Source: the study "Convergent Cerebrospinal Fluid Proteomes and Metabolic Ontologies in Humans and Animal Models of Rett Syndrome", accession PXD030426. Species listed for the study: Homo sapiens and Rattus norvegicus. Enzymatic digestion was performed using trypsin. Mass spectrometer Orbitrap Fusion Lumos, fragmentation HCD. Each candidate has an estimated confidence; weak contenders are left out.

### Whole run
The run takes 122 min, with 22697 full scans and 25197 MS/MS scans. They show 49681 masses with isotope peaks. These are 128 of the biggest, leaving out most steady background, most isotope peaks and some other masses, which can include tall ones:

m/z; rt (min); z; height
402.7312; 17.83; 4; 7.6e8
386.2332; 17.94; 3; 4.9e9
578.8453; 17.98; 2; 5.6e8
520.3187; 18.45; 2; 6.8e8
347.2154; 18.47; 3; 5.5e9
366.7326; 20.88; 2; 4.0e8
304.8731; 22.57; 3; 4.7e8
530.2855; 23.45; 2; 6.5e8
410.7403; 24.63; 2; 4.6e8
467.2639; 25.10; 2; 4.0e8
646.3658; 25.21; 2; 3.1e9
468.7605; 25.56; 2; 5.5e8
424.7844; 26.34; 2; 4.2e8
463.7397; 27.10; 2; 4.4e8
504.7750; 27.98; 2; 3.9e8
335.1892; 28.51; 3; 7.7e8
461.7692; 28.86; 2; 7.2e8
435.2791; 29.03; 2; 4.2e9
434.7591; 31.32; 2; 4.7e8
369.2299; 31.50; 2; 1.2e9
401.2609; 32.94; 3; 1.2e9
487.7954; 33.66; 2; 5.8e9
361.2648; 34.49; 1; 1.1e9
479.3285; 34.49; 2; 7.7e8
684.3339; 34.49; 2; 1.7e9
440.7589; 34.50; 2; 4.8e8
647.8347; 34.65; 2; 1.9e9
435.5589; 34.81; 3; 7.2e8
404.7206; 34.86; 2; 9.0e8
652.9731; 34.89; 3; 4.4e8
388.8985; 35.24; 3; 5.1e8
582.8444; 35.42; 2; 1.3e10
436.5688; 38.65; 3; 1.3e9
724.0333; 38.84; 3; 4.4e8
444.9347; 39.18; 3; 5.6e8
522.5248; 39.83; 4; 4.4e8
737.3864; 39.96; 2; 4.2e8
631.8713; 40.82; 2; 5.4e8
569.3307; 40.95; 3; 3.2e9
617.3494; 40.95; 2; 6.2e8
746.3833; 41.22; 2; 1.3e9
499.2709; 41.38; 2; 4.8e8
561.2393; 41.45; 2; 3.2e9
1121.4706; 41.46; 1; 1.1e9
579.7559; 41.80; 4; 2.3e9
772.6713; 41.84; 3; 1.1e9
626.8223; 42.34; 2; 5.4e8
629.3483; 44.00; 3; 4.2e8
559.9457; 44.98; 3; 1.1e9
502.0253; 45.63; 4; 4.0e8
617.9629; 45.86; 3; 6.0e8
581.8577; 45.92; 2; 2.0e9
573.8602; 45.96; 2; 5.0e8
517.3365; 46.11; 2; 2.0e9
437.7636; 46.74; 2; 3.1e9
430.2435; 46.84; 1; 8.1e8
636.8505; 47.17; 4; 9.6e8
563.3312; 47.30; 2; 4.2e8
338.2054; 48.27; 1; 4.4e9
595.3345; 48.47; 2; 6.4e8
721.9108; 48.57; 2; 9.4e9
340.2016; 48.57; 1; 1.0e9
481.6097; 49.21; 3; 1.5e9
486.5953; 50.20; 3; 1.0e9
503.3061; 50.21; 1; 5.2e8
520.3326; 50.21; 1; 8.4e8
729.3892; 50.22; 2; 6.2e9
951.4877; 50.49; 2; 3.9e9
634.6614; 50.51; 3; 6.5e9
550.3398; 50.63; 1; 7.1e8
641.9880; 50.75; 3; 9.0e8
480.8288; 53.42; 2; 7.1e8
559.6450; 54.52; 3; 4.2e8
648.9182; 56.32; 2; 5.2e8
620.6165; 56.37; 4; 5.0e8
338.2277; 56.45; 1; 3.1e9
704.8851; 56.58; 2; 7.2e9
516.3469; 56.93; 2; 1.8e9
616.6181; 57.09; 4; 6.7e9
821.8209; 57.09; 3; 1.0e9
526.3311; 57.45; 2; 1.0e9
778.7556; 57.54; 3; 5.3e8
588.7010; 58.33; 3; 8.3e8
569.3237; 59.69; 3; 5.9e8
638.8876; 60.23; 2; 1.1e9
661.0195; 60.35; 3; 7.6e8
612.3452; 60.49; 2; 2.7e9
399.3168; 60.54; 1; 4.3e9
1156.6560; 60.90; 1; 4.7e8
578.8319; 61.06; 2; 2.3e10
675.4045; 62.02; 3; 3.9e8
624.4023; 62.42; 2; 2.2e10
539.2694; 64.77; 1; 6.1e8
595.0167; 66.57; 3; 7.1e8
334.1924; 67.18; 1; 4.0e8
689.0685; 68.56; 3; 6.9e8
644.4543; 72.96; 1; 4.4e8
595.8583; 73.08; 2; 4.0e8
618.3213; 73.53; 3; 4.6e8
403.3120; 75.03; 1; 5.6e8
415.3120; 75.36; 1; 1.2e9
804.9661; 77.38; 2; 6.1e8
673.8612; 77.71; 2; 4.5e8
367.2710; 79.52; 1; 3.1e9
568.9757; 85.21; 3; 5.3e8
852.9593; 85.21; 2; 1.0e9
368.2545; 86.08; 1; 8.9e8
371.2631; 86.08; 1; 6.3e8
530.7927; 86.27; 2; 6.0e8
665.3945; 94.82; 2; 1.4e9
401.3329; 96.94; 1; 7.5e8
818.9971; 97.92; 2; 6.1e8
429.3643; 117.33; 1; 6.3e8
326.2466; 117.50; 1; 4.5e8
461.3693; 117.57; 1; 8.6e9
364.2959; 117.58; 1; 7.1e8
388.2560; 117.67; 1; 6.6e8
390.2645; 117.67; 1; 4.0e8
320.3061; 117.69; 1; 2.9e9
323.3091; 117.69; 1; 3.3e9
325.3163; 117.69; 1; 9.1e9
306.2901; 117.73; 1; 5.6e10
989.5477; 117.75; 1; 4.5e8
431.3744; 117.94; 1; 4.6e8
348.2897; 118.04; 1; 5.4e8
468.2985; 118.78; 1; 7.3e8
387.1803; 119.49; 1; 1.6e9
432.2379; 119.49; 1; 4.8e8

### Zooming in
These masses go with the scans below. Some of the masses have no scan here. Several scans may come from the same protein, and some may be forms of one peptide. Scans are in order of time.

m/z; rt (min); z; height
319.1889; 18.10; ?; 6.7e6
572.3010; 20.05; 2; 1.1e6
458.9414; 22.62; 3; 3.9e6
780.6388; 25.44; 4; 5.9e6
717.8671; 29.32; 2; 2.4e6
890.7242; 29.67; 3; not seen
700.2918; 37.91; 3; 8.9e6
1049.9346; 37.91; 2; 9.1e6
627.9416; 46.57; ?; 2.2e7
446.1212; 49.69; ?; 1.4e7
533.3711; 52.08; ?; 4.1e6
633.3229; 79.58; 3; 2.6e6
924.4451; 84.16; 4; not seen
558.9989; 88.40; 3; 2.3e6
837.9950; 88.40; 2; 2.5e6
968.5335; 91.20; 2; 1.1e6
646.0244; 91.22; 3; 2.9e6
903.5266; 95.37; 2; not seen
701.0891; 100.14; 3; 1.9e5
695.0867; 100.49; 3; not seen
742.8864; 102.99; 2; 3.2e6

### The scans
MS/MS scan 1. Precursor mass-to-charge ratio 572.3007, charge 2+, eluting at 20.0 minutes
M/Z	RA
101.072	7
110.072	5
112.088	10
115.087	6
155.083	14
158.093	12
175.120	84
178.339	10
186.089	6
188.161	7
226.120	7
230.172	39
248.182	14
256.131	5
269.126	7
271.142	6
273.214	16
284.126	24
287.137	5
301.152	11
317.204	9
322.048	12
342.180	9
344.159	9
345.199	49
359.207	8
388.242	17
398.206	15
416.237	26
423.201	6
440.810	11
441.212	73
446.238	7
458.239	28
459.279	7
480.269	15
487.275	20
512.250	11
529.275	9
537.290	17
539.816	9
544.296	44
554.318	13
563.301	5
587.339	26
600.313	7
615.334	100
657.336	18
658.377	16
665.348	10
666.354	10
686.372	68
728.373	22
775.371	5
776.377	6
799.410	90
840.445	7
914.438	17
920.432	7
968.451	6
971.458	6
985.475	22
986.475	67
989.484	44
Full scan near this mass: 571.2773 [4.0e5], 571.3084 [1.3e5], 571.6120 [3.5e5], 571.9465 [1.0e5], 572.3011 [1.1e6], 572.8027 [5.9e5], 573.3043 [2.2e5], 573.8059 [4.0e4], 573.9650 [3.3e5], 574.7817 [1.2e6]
Candidate: [TMT6plex]-DAAGAAPGER
Assignment confidence: 99%
Ion assignments: 175.120: y_1 +R; 458.239: y_4 +PGE; 529.275: y_5 +A; 600.313: y_6 +A; 657.336: y_7 +G; 728.373: y_8 +A; 799.410: y_9 +A; 345.199: b_1 +[TMT6plex]-D; 416.237: b_2 +A; 487.275: b_3 +A; 544.296: b_4 +G; 615.334: b_5 +A; 686.372: b_6 +A; 840.445: b_8 +PG; 158.093: y_1-NH3; 287.137: y_2-NH3; 344.159: y_3-NH3; 441.212: y_4-NH3; 512.250: y_5-NH3; 317.204: a_1; 388.242: a_2; 459.279: a_3; 587.339: a_5; 658.377: a_6; 563.301: precursor-H2O++; 155.083: PG internal; 226.120: APG internal; 271.142: AAGA internal; 284.126: PGE internal; 112.088: Imm-R-NH3; 230.172: intact tag

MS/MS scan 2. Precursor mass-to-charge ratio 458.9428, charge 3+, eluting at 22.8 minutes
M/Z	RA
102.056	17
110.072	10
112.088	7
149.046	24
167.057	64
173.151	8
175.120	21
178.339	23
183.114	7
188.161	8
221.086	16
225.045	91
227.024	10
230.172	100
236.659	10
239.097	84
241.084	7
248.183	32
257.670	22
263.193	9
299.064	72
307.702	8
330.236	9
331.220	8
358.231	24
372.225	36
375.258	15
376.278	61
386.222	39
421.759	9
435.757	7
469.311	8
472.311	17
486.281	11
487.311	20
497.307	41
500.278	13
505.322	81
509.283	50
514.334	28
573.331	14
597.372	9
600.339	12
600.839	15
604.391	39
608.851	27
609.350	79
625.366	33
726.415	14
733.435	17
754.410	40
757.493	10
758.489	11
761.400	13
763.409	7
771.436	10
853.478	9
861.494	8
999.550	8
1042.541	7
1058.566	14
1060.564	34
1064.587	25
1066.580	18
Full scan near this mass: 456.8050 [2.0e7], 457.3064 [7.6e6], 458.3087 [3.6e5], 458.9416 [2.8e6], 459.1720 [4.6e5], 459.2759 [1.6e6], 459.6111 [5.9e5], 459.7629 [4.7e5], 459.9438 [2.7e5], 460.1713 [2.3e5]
Candidate: [TMT6plex]-QRQEVEK[TMT6plex]
Assignment confidence: 99%
Ion assignments: 376.278: y_1 +K[TMT6plex]; 505.322: y_2 +E; 604.391: y_3 +V; 733.435: y_4 +E; 861.494: y_5 +Q; 358.231: b_1 +[TMT6plex]-Q; 514.334: b_2 +R; 257.670: b_2++; 771.436: b_4 +QE; 386.222: b_4++; 435.757: b_5++ +V; 999.550: b_6 +E; 500.278: b_6++; 487.311: y_2-H2O; 497.307: b_2-NH3; 625.366: b_3-NH3; 754.410: b_4-NH3; 853.478: b_5-NH3; 330.236: a_1; 102.056: Imm-E; 112.088: Imm-R-NH3; 230.172: intact tag

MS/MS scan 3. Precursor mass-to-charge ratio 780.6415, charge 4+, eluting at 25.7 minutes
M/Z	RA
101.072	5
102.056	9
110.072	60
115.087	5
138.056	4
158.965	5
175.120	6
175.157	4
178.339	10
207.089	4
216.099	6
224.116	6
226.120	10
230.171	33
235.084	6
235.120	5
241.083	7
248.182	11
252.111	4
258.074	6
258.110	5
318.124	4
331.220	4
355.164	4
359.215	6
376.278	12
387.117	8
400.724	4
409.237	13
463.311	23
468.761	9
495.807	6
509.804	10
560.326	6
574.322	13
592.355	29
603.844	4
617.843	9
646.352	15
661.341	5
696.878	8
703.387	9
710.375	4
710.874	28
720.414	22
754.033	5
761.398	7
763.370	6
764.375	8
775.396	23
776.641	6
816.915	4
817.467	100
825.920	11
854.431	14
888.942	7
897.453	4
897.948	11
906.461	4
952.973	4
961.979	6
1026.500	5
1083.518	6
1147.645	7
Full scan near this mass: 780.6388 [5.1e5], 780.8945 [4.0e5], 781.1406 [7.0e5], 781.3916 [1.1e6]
Candidate: [TMT6plex]-EK[TMT6plex]SSQESGEETGSQENHPQESK[TMT6plex]
Assignment confidence: 99%
Ion assignments: 376.278: y_1 +K[TMT6plex]; 463.311: y_2 +S; 592.355: y_3 +E; 720.414: y_4 +Q; 817.467: y_5 +P; 409.237: y_5++; 359.215: b_1 +[TMT6plex]-E; 509.804: b_5++; 1147.645: b_6 +E; 574.322: b_6++; 617.843: b_7++ +S; 646.352: b_8++ +G; 710.874: b_9++ +E; 775.396: b_10++ +E; 825.920: b_11++ +T; 854.431: b_12++ +G; 897.948: b_13++ +S; 961.979: b_14++ +Q; 1026.500: b_15++ +E; 1083.518: b_16++ +N; 703.387: y_4-NH3; 400.724: y_5-NH3++; 468.761: y_6-H2O++; 816.915: b_11-H2O++; 888.942: b_13-H2O++; 952.973: b_14-H2O++; 331.220: a_1; 216.099: SQ internal; 224.116: NH-CO internal; 226.120: PQ internal; 235.120: HP internal; 252.111: NH internal; 258.110: QE internal; 355.164: PQE internal; 101.072: Imm-Q; 102.056: Imm-E; 110.072: Imm-H; 230.171: intact tag

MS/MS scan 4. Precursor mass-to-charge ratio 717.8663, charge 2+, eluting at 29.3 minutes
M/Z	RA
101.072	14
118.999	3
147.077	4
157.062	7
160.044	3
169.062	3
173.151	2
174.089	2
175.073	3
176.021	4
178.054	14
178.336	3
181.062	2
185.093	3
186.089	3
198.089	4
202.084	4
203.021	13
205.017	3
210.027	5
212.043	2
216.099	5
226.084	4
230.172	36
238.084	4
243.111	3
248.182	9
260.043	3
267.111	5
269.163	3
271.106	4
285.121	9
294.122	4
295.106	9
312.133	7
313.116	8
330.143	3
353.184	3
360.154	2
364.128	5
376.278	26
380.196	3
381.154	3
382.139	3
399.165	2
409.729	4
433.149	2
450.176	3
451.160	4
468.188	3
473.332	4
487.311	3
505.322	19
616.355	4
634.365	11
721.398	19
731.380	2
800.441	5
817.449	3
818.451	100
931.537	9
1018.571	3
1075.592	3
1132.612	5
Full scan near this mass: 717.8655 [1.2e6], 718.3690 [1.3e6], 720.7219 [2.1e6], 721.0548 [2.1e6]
Candidate: SSQGGSLPSEEK[TMT6plex]
Assignment confidence: 99%
Ion assignments: 376.278: y_1 +K[TMT6plex]; 505.322: y_2 +E; 634.365: y_3 +E; 721.398: y_4 +S; 818.451: y_5 +P; 931.537: y_6 +L; 1018.571: y_7 +S; 1075.592: y_8 +G; 1132.612: y_9 +G; 175.073: b_2 +SS; 360.154: b_4 +QG; 487.311: y_2-H2O; 616.355: y_3-H2O; 800.441: y_5-H2O; 157.062: b_2-H2O; 285.121: b_3-H2O; 399.165: b_5-H2O; 147.077: a_2; 185.093: PS internal; 186.089: QG internal; 198.089: SQ-H2O internal; 202.084: GGS internal; 216.099: SQ internal; 243.111: QGG internal; 330.143: SQGG internal; 101.072: Imm-Q; 230.172: intact tag

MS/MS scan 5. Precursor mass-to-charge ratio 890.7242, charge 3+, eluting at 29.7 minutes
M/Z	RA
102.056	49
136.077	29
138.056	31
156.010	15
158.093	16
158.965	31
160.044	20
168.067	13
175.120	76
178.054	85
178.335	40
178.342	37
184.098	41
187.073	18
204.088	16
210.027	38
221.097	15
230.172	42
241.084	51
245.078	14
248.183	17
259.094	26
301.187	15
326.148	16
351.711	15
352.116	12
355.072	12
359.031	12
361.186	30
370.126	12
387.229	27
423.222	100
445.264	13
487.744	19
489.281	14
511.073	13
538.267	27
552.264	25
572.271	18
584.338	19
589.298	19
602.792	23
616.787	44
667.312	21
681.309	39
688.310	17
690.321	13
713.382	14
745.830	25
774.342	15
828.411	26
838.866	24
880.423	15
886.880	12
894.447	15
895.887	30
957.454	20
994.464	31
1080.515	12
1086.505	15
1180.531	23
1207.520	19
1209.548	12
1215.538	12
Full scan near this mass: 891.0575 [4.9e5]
Candidate: [TMT6plex]-SQREDEEEEEGENYQK[Succinyl]GER
Assignment confidence: 90%
Ion assignments: 175.120: y_1 +R; 361.186: y_3 +GE; 589.298: y_4 +K[Succinyl]; 880.423: y_6 +YQ; 994.464: y_7 +N; 1180.531: y_9 +GE; 445.264: b_2 +[TMT6plex]-SQ; 301.187: b_3++ +R; 423.222: b_5++ +ED; 487.744: b_6++ +E; 552.264: b_7++ +E; 616.787: b_8++ +E; 681.309: b_9++ +E; 745.830: b_10++ +E; 774.342: b_11++ +G; 838.866: b_12++ +E; 895.887: b_13++ +N; 158.093: y_1-NH3; 572.271: y_4-NH3; 584.338: b_3-NH3; 713.382: b_4-NH3; 828.411: b_5-NH3; 957.454: b_6-NH3; 1086.505: b_7-NH3; 1215.538: b_8-NH3; 886.880: b_13-H2O++; 187.073: EG internal; 241.084: EE-H2O internal; 245.078: ED internal; 259.094: EE internal; 102.056: Imm-E; 136.077: Imm-Y; 230.172: intact tag

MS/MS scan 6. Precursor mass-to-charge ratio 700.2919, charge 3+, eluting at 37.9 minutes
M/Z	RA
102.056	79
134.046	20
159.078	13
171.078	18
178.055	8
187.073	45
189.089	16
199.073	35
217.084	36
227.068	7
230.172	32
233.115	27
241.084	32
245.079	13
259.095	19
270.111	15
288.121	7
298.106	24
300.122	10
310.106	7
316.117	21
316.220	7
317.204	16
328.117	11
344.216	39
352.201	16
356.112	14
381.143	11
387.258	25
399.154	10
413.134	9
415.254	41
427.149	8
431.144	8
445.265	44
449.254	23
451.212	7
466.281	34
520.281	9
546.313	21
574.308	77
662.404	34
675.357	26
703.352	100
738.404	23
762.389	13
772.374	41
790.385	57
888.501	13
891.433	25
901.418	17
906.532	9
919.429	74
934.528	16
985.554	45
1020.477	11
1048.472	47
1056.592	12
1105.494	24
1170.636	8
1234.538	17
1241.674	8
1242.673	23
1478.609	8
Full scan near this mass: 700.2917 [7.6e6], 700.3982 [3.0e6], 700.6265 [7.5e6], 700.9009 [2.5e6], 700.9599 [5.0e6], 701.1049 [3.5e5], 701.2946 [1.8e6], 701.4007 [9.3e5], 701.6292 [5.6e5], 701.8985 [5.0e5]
Candidate: [TMT6plex]-SQEESEEGEEDATSEVD
Assignment confidence: 99%
Ion assignments: 134.046: y_1 +D; 233.115: y_2 +V; 317.204: b_1 +[TMT6plex]-S; 445.265: b_2 +Q; 574.308: b_3 +E; 703.352: b_4 +E; 790.385: b_5 +S; 919.429: b_6 +E; 1048.472: b_7 +E; 1105.494: b_8 +G; 1234.538: b_9 +E; 1478.609: b_11 +ED; 772.374: b_5-H2O; 901.418: b_6-H2O; 546.313: a_3; 675.357: a_4; 762.389: a_5; 891.433: a_6; 1020.477: a_7; 270.111: DAT-H2O internal; 288.121: DAT internal; 298.106: EEG-H2O internal; 316.117: EEG internal; 431.144: GEED internal; 102.056: Imm-E; 230.172: intact tag

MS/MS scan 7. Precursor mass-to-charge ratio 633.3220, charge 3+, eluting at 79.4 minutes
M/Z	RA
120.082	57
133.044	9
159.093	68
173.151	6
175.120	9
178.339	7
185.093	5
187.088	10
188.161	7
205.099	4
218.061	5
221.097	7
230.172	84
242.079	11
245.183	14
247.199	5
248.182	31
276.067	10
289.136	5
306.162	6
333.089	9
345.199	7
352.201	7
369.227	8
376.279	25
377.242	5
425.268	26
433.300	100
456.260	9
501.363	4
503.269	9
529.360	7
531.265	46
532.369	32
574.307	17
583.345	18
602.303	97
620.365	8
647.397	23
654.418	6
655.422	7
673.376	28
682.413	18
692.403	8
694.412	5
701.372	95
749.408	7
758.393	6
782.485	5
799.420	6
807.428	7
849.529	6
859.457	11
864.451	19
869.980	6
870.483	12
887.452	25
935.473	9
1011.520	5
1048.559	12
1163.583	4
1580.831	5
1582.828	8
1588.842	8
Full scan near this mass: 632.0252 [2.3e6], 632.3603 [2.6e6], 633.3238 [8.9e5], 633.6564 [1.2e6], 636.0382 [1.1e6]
Candidate: [TMT6plex]-DGEAVWFGC[Carbamidomethyl]DVGK[TMT6plex]
Assignment confidence: 99%
Ion assignments: 376.279: y_1 +K[TMT6plex]; 433.300: y_2 +G; 532.369: y_3 +V; 647.397: y_4 +D; 807.428: y_5 +C[Carbamidomethyl]; 864.451: y_6 +G; 1011.520: y_7 +F; 345.199: b_1 +[TMT6plex]-D; 531.265: b_3 +GE; 602.303: b_4 +A; 701.372: b_5 +V; 887.452: b_6 +W; 503.269: a_3; 574.307: a_4; 673.376: a_5; 859.457: a_6; 205.099: FG internal; 218.061: GC[Carbamidomethyl] internal; 276.067: C[Carbamidomethyl]D internal; 333.089: GC[Carbamidomethyl]D internal; 120.082: Imm-F; 133.044: Imm-C(cam); 159.093: Imm-W; 230.172: intact tag

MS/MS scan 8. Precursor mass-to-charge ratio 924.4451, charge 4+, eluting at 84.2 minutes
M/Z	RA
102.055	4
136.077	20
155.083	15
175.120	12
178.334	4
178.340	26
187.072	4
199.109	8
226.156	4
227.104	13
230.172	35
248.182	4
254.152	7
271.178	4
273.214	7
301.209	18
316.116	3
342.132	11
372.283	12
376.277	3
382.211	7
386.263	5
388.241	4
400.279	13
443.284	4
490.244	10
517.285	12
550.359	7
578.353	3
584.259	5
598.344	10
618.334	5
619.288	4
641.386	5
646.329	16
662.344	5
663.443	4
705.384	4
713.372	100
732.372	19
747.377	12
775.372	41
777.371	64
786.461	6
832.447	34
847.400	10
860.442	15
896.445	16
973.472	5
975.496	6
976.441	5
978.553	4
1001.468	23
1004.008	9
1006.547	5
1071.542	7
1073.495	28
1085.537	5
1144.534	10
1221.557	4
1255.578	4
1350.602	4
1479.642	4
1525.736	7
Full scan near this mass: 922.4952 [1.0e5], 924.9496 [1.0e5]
Candidate: [TMT6plex]-ASEEEPEYGEEIK[TMT6plex]GYPGVQAPEDLEWER
Assignment confidence: 90%
Ion assignments: 175.120: y_1 +R; 490.244: y_3 +WE; 619.288: y_4 +E; 732.372: y_5 +L; 847.400: y_6 +D; 976.441: y_7 +E; 1073.495: y_8 +P; 1144.534: y_9 +A; 1525.736: y_13; 301.209: b_1 +[TMT6plex]-A; 388.241: b_2 +S; 517.285: b_3 +E; 646.329: b_4 +E; 775.372: b_5 +E; 1001.468: b_7 +PE; 1221.557: b_9 +YG; 1350.602: b_10 +E; 1479.642: b_11 +E; 975.496: b_13++ +IK[TMT6plex]; 1004.008: b_14++ +G; 1085.537: b_15++ +Y; 1255.578: y_10-NH3; 273.214: a_1; 618.334: a_4; 747.377: a_5; 973.472: a_7; 254.152: PGV internal; 316.116: GEE internal; 342.132: PED internal; 382.211: PGVQ internal; 578.353: K[TMT6plex]GY internal; 584.259: PEDLE internal; 102.055: Imm-E; 136.077: Imm-Y; 230.172: intact tag

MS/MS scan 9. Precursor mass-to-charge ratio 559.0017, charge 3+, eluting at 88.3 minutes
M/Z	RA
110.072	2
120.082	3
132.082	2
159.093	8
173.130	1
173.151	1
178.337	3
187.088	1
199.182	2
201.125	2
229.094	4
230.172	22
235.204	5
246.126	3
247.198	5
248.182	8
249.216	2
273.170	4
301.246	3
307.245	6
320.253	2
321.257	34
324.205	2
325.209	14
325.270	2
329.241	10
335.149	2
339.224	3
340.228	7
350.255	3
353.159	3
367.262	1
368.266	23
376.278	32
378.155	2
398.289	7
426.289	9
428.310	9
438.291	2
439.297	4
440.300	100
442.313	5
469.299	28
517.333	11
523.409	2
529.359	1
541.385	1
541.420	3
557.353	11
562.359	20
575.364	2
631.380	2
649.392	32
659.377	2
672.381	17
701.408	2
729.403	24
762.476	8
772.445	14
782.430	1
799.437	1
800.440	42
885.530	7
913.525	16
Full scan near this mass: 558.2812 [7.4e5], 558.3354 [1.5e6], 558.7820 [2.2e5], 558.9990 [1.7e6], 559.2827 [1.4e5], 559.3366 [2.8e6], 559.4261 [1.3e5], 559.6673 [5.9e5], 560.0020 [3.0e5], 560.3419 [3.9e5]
Candidate: [TMT6plex]-VVEN[Deamidated]GALLSWK[TMT6plex]
Assignment confidence: 99%
Ion assignments: 376.278: y_1 +K[TMT6plex]; 562.359: y_2 +W; 649.392: y_3 +S; 762.476: y_4 +L; 329.241: b_1 +[TMT6plex]-V; 428.310: b_2 +V; 557.353: b_3 +E; 672.381: b_4 +N[Deamidated]; 729.403: b_5 +G; 800.440: b_6 +A; 913.525: b_7 +L; 273.170: y_2-NH3++; 631.380: y_3-H2O; 782.430: b_6-H2O; 301.246: a_1; 529.359: a_3; 701.408: a_5; 772.445: a_6; 885.530: a_7; 159.093: Imm-W; 230.172: intact tag

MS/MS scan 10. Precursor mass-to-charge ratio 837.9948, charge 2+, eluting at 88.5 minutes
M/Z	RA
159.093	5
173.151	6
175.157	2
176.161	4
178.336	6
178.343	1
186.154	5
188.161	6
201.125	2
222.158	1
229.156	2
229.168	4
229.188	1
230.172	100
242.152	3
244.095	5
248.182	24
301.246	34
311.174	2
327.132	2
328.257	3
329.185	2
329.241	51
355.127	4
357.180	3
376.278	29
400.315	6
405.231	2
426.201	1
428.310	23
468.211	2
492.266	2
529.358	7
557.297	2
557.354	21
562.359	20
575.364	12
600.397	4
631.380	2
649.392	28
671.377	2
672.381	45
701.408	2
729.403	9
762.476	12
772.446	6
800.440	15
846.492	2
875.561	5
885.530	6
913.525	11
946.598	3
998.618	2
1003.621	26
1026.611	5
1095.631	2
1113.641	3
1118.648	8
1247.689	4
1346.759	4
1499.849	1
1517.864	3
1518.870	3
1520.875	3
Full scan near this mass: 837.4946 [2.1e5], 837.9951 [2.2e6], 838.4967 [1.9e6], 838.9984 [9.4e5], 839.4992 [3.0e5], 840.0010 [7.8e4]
The same neutral mass as scan 9, in a different charge state and at about the same time. The peaks in common include that scan's b_4, b_5, b_6, b_7, y_1, y_2, y_3 and y_4.
Candidate: [TMT6plex]-VVEN[Deamidated]GALLSWK[TMT6plex]
Assignment confidence: 99%
Ion assignments: 376.278: y_1 +K[TMT6plex]; 562.359: y_2 +W; 649.392: y_3 +S; 762.476: y_4 +L; 875.561: y_5 +L; 946.598: y_6 +A; 1003.621: y_7 +G; 1118.648: y_8 +N[Deamidated]; 1247.689: y_9 +E; 1346.759: y_10 +V; 329.241: b_1 +[TMT6plex]-V; 428.310: b_2 +V; 557.354: b_3 +E; 672.381: b_4 +N[Deamidated]; 729.403: b_5 +G; 800.440: b_6 +A; 913.525: b_7 +L; 1026.611: b_8 +L; 1113.641: b_9 +S; 631.380: y_3-H2O; 1095.631: b_9-H2O; 301.246: a_1; 400.315: a_2; 529.358: a_3; 701.408: a_5; 772.446: a_6; 885.530: a_7; 998.618: a_8; 201.125: LS internal; 242.152: GAL internal; 244.095: N[Deamidated]GA internal; 357.180: N[Deamidated]GAL internal; 159.093: Imm-W; 230.172: intact tag

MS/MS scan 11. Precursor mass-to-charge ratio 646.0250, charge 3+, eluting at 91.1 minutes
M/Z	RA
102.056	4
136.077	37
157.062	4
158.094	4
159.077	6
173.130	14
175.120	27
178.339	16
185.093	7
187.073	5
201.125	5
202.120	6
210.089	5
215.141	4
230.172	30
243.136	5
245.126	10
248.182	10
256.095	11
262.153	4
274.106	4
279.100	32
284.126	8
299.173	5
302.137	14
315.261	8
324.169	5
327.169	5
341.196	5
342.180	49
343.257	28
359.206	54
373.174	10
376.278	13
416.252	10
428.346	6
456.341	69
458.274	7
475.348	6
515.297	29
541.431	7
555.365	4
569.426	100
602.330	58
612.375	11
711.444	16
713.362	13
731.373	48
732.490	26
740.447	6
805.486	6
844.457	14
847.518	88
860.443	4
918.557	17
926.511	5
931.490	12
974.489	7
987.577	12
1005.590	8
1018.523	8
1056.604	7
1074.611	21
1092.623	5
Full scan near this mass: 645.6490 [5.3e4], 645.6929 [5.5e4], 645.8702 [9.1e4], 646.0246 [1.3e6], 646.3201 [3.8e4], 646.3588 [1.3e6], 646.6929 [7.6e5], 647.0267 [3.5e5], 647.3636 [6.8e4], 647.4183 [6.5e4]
Candidate: [TMT6plex]-LLIYDASSLESGVPSR
Assignment confidence: 99%
Ion assignments: 175.120: y_1 +R; 262.153: y_2 +S; 359.206: y_3 +P; 458.274: y_4 +V; 515.297: y_5 +G; 602.330: y_6 +S; 731.373: y_7 +E; 844.457: y_8 +L; 931.490: y_9 +S; 1018.523: y_10 +S; 343.257: b_1 +[TMT6plex]-L; 456.341: b_2 +L; 569.426: b_3 +I; 732.490: b_4 +Y; 847.518: b_5 +D; 918.557: b_6 +A; 1005.590: b_7 +S; 1092.623: b_8 +S; 158.094: y_1-NH3; 245.126: y_2-NH3; 341.196: y_3-H2O; 342.180: y_3-NH3; 713.362: y_7-H2O; 987.577: b_7-H2O; 1074.611: b_8-H2O; 315.261: a_1; 428.346: a_2; 541.431: a_3; 159.077: AS internal; 173.130: SL-CO internal; 185.093: PS internal; 187.073: DA internal; 201.125: SL internal; 215.141: LE-CO internal; 243.136: LE internal; 256.095: DAS-H2O internal; 274.106: DAS internal; 279.100: YD internal; 373.174: ESGV internal; 102.056: Imm-E; 136.077: Imm-Y; 230.172: intact tag

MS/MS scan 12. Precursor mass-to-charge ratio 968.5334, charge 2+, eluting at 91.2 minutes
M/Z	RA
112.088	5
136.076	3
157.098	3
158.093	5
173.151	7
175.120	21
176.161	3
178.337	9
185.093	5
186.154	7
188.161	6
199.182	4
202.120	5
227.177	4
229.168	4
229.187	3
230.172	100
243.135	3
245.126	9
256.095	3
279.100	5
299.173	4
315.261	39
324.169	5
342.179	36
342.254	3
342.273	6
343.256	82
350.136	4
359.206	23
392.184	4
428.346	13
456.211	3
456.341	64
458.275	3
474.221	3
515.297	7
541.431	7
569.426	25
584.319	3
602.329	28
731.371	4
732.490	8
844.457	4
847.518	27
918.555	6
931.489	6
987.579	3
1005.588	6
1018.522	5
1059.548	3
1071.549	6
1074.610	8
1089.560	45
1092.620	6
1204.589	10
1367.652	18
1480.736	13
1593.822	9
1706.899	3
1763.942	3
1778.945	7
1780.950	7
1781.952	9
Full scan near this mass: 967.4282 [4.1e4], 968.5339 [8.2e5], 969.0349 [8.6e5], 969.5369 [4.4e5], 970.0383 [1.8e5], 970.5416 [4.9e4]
Same neutral mass as scan 11, in a different charge state and at about the same time. The peaks in common include scan 11's y_3, y_4, y_5, y_6, y_7, y_8, y_9 and y_10.
Candidate: [TMT6plex]-LLIYDASSLESGVPSR
Assignment confidence: 99%
Ion assignments: 175.120: y_1 +R; 359.206: y_3 +PS; 458.275: y_4 +V; 515.297: y_5 +G; 602.329: y_6 +S; 731.371: y_7 +E; 844.457: y_8 +L; 931.489: y_9 +S; 1018.522: y_10 +S; 1089.560: y_11 +A; 1204.589: y_12 +D; 1367.652: y_13 +Y; 1480.736: y_14 +I; 1593.822: y_15 +L; 343.256: b_1 +[TMT6plex]-L; 456.341: b_2 +L; 569.426: b_3 +I; 732.490: b_4 +Y; 847.518: b_5 +D; 918.555: b_6 +A; 1005.588: b_7 +S; 1092.620: b_8 +S; 158.093: y_1-NH3; 245.126: y_2-NH3; 342.179: y_3-NH3; 584.319: y_6-H2O; 1071.549: y_11-H2O; 987.579: b_7-H2O; 1074.610: b_8-H2O; 315.261: a_1; 428.346: a_2; 541.431: a_3; 157.098: GV internal; 185.093: PS internal; 199.182: LI-CO internal; 227.177: LI internal; 243.135: LE internal; 279.100: YD internal; 350.136: YDA internal; 392.184: IYD internal; 112.088: Imm-R-NH3; 136.076: Imm-Y; 230.172: intact tag

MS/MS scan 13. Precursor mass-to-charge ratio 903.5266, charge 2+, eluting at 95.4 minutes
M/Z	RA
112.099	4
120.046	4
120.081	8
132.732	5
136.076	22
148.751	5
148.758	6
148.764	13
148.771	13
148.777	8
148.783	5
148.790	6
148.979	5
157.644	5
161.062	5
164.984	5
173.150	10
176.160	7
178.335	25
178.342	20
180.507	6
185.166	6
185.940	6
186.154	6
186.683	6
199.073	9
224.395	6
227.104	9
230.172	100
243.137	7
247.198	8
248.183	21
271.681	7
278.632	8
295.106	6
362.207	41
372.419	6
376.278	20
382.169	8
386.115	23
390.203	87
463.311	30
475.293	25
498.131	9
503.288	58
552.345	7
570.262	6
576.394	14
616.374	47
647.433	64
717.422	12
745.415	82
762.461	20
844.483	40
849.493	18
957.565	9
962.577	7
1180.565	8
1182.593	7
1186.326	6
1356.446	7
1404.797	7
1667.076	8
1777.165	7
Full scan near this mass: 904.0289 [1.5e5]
Candidate: [TMT6plex]-C[Carbamidomethyl]IIEVLSN[Deamidated]ALSK[TMT6plex]
Assignment confidence: 99%
Ion assignments: 376.278: y_1 +K[TMT6plex]; 463.311: y_2 +S; 576.394: y_3 +L; 647.433: y_4 +A; 762.461: y_5 +N[Deamidated]; 849.493: y_6 +S; 962.577: y_7 +L; 390.203: b_1 +[TMT6plex]-C[Carbamidomethyl]; 503.288: b_2 +I; 616.374: b_3 +I; 745.415: b_4 +E; 844.483: b_5 +V; 957.565: b_6 +L; 362.207: a_1; 475.293: a_2; 717.422: a_4; 243.137: IE internal; 230.172: intact tag

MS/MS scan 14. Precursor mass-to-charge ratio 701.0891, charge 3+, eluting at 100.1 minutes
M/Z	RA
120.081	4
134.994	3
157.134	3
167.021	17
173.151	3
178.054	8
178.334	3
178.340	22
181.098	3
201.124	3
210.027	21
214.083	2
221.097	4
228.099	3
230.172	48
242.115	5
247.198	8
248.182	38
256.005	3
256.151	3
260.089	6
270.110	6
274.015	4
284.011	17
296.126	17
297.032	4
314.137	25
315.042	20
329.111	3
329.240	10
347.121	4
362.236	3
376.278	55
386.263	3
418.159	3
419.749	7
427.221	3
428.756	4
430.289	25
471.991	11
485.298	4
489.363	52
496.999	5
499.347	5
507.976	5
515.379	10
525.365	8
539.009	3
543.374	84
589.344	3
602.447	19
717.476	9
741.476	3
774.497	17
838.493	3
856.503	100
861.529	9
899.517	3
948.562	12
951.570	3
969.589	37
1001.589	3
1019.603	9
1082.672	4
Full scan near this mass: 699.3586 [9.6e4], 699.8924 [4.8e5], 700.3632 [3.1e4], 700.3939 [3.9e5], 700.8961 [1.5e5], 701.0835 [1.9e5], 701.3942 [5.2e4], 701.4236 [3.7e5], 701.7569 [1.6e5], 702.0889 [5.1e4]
Candidate: [TMT6plex]-VTIPTDLIASSGDIIK[TMT6plex]
Assignment confidence: 99%
Ion assignments: 376.278: y_1 +K[TMT6plex]; 489.363: y_2 +I; 602.447: y_3 +I; 717.476: y_4 +D; 774.497: y_5 +G; 861.529: y_6 +S; 948.562: y_7 +S; 1019.603: y_8 +A; 329.240: b_1 +[TMT6plex]-V; 430.289: b_2 +T; 543.374: b_3 +I; 741.476: b_5 +PT; 856.503: b_6 +D; 969.589: b_7 +L; 1082.672: b_8 +I; 1001.589: y_8-H2O; 525.365: b_3-H2O; 838.493: b_6-H2O; 951.570: b_7-H2O; 515.379: a_3; 260.089: SGD internal; 296.126: PTD-H2O internal; 314.137: PTD internal; 347.121: SSGD internal; 427.221: IPTD internal; 230.172: intact tag

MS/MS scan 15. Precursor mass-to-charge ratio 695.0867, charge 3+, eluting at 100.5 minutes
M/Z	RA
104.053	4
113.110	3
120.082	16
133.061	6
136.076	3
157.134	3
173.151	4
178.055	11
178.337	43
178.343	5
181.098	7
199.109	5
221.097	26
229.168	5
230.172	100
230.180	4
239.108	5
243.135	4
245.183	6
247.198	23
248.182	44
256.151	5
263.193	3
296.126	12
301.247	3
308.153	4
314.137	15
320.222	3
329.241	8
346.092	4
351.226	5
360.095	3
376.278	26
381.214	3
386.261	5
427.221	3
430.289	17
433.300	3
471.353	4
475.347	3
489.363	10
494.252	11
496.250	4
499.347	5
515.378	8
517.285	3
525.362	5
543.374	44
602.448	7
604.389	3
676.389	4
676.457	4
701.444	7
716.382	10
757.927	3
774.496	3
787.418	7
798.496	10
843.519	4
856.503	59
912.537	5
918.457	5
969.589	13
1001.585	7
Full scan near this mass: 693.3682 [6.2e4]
Compared with scan 14, this peptide measures about 18.01 Da lighter. Recurring here: scan 14's b_2, b_3, b_6, b_7, y_1, y_2, y_3 and y_5. Moved by the same mass: that scan's y_6 to 843.519, y_8 to 1001.585.
Candidate: [TMT6plex]-VTIPTDLIASS[Dehydrated]GDIIK[TMT6plex]
Assignment confidence: 60%
Runners-up: [TMT6plex]-VTIPTDLIAS[Dehydrated]SGDIIK[TMT6plex] 25%
The fragments leave the site open.
Ion assignments (best match): 376.278: y_1 +K[TMT6plex]; 489.363: y_2 +I; 245.183: y_2++; 602.448: y_3 +I; 774.496: y_5 +GD; 843.519: y_6 +S[Dehydrated]; 1001.585: y_8 +AS; 329.241: b_1 +[TMT6plex]-V; 430.289: b_2 +T; 543.374: b_3 +I; 856.503: b_6 +PTD; 969.589: b_7 +L; 471.353: y_2-H2O; 912.537: y_7-H2O; 525.362: b_3-H2O; 301.247: a_1; 515.378: a_3; 296.126: PTD-H2O internal; 314.137: PTD internal; 427.221: IPTD internal; 230.172: intact tag

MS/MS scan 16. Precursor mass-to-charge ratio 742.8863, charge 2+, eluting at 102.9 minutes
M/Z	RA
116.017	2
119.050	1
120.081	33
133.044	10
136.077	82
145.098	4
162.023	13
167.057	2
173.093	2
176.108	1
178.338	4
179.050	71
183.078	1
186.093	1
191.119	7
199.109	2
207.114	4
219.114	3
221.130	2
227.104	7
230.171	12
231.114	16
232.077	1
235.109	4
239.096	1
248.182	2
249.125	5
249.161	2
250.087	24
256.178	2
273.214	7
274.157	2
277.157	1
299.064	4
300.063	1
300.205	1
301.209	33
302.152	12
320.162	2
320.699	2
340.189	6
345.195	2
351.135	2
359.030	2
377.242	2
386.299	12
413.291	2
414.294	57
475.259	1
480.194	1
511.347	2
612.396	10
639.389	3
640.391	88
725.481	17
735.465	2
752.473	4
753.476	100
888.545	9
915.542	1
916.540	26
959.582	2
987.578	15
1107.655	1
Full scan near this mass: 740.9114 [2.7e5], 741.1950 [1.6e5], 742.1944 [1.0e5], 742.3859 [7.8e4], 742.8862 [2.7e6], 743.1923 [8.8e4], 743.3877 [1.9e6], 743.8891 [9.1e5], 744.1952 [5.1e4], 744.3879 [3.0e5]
Candidate: [TMT6plex]-ALPELYAFTAC[Carbamidomethyl]
Assignment confidence: 99%
Ion assignments: 179.050: y_1 +C[Carbamidomethyl]; 250.087: y_2 +A; 351.135: y_3 +T; 301.209: b_1 +[TMT6plex]-A; 414.294: b_2 +L; 511.347: b_3 +P; 640.391: b_4 +E; 753.476: b_5 +L; 916.540: b_6 +Y; 987.578: b_7 +A; 232.077: y_2-H2O; 480.194: y_4-H2O; 735.465: b_5-H2O; 273.214: a_1; 386.299: a_2; 612.396: a_4; 725.481: a_5; 888.545: a_6; 959.582: a_7; 145.098: TA-CO internal; 173.093: TA internal; 191.119: AF-CO internal; 199.109: PE-CO internal; 207.114: YA-CO internal; 219.114: AF internal; 221.130: FT-CO internal; 227.104: PE internal; 231.114: FT-H2O internal; 235.109: YA internal; 249.125: FT internal; 249.161: LY-CO internal; 277.157: LY internal; 302.152: AFT-H2O internal; 320.162: AFT internal; 340.189: LPE internal; 120.081: Imm-F; 133.044: Imm-C(cam); 136.077: Imm-Y; 230.171: intact tag

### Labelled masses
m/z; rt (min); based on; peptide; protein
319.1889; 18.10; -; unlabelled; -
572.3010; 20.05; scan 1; [TMT6plex]-DAAGAAPGER; NPTXR
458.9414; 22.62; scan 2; [TMT6plex]-QRQEVEK[TMT6plex]; NPTXR
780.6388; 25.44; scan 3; [TMT6plex]-EK[TMT6plex]SSQESGEETGSQENHPQESK[TMT6plex]; CHGB
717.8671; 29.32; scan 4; SSQGGSLPSEEK[TMT6plex]; CHGB
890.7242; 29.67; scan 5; [TMT6plex]-SQREDEEEEEGENYQK[Succinyl]GER; CHGB
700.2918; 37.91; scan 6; [TMT6plex]-SQEESEEGEEDATSEVD; CHGB
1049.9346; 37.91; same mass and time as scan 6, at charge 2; [TMT6plex]-SQEESEEGEEDATSEVD; CHGB
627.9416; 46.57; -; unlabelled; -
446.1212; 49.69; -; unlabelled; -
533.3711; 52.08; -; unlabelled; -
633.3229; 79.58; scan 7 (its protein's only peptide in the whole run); [TMT6plex]-DGEAVWFGC[Carbamidomethyl]DVGK[TMT6plex]; BLMH (rests on one peptide)
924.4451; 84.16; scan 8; [TMT6plex]-ASEEEPEYGEEIK[TMT6plex]GYPGVQAPEDLEWER; CHGB
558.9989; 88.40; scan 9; [TMT6plex]-VVEN[Deamidated]GALLSWK[TMT6plex]; DAG1
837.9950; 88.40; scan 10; [TMT6plex]-VVEN[Deamidated]GALLSWK[TMT6plex]; DAG1
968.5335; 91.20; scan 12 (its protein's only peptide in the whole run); [TMT6plex]-LLIYDASSLESGVPSR; IGKV1D-13 (rests on one peptide)
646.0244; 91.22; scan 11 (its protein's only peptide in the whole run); [TMT6plex]-LLIYDASSLESGVPSR; IGKV1D-13 (rests on one peptide)
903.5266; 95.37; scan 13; [TMT6plex]-C[Carbamidomethyl]IIEVLSN[Deamidated]ALSK[TMT6plex]; CHGB
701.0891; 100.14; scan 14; [TMT6plex]-VTIPTDLIASSGDIIK[TMT6plex]; DAG1
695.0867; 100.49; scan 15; [TMT6plex]-VTIPTDLIASS[Dehydrated]GDIIK[TMT6plex] (site uncertain); DAG1
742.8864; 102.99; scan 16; [TMT6plex]-ALPELYAFTAC[Carbamidomethyl]; NPTXR

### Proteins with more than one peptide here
- Scans 1, 2 and 16: 3 peptides of Neuronal pentraxin receptor (NPTXR, O95502, Homo sapiens). These scans cover residues 111-120, 263-269 and 312-322 of its 500 residues.
- Scans 3, 4, 5, 6, 8 and 13: 6 peptides of Secretogranin-1 (CHGB, P05060, Homo sapiens). These scans cover residues 36-47, 160-178, 233-254, 259-275, 293-304 and 334-361 of its 677 residues.
- Scans 9, 10, 14 and 15: 2 peptides of Dystroglycan 1 (DAG1, Q14118, Homo sapiens). These scans cover residues 80-95 and 251-261 of its 895 residues.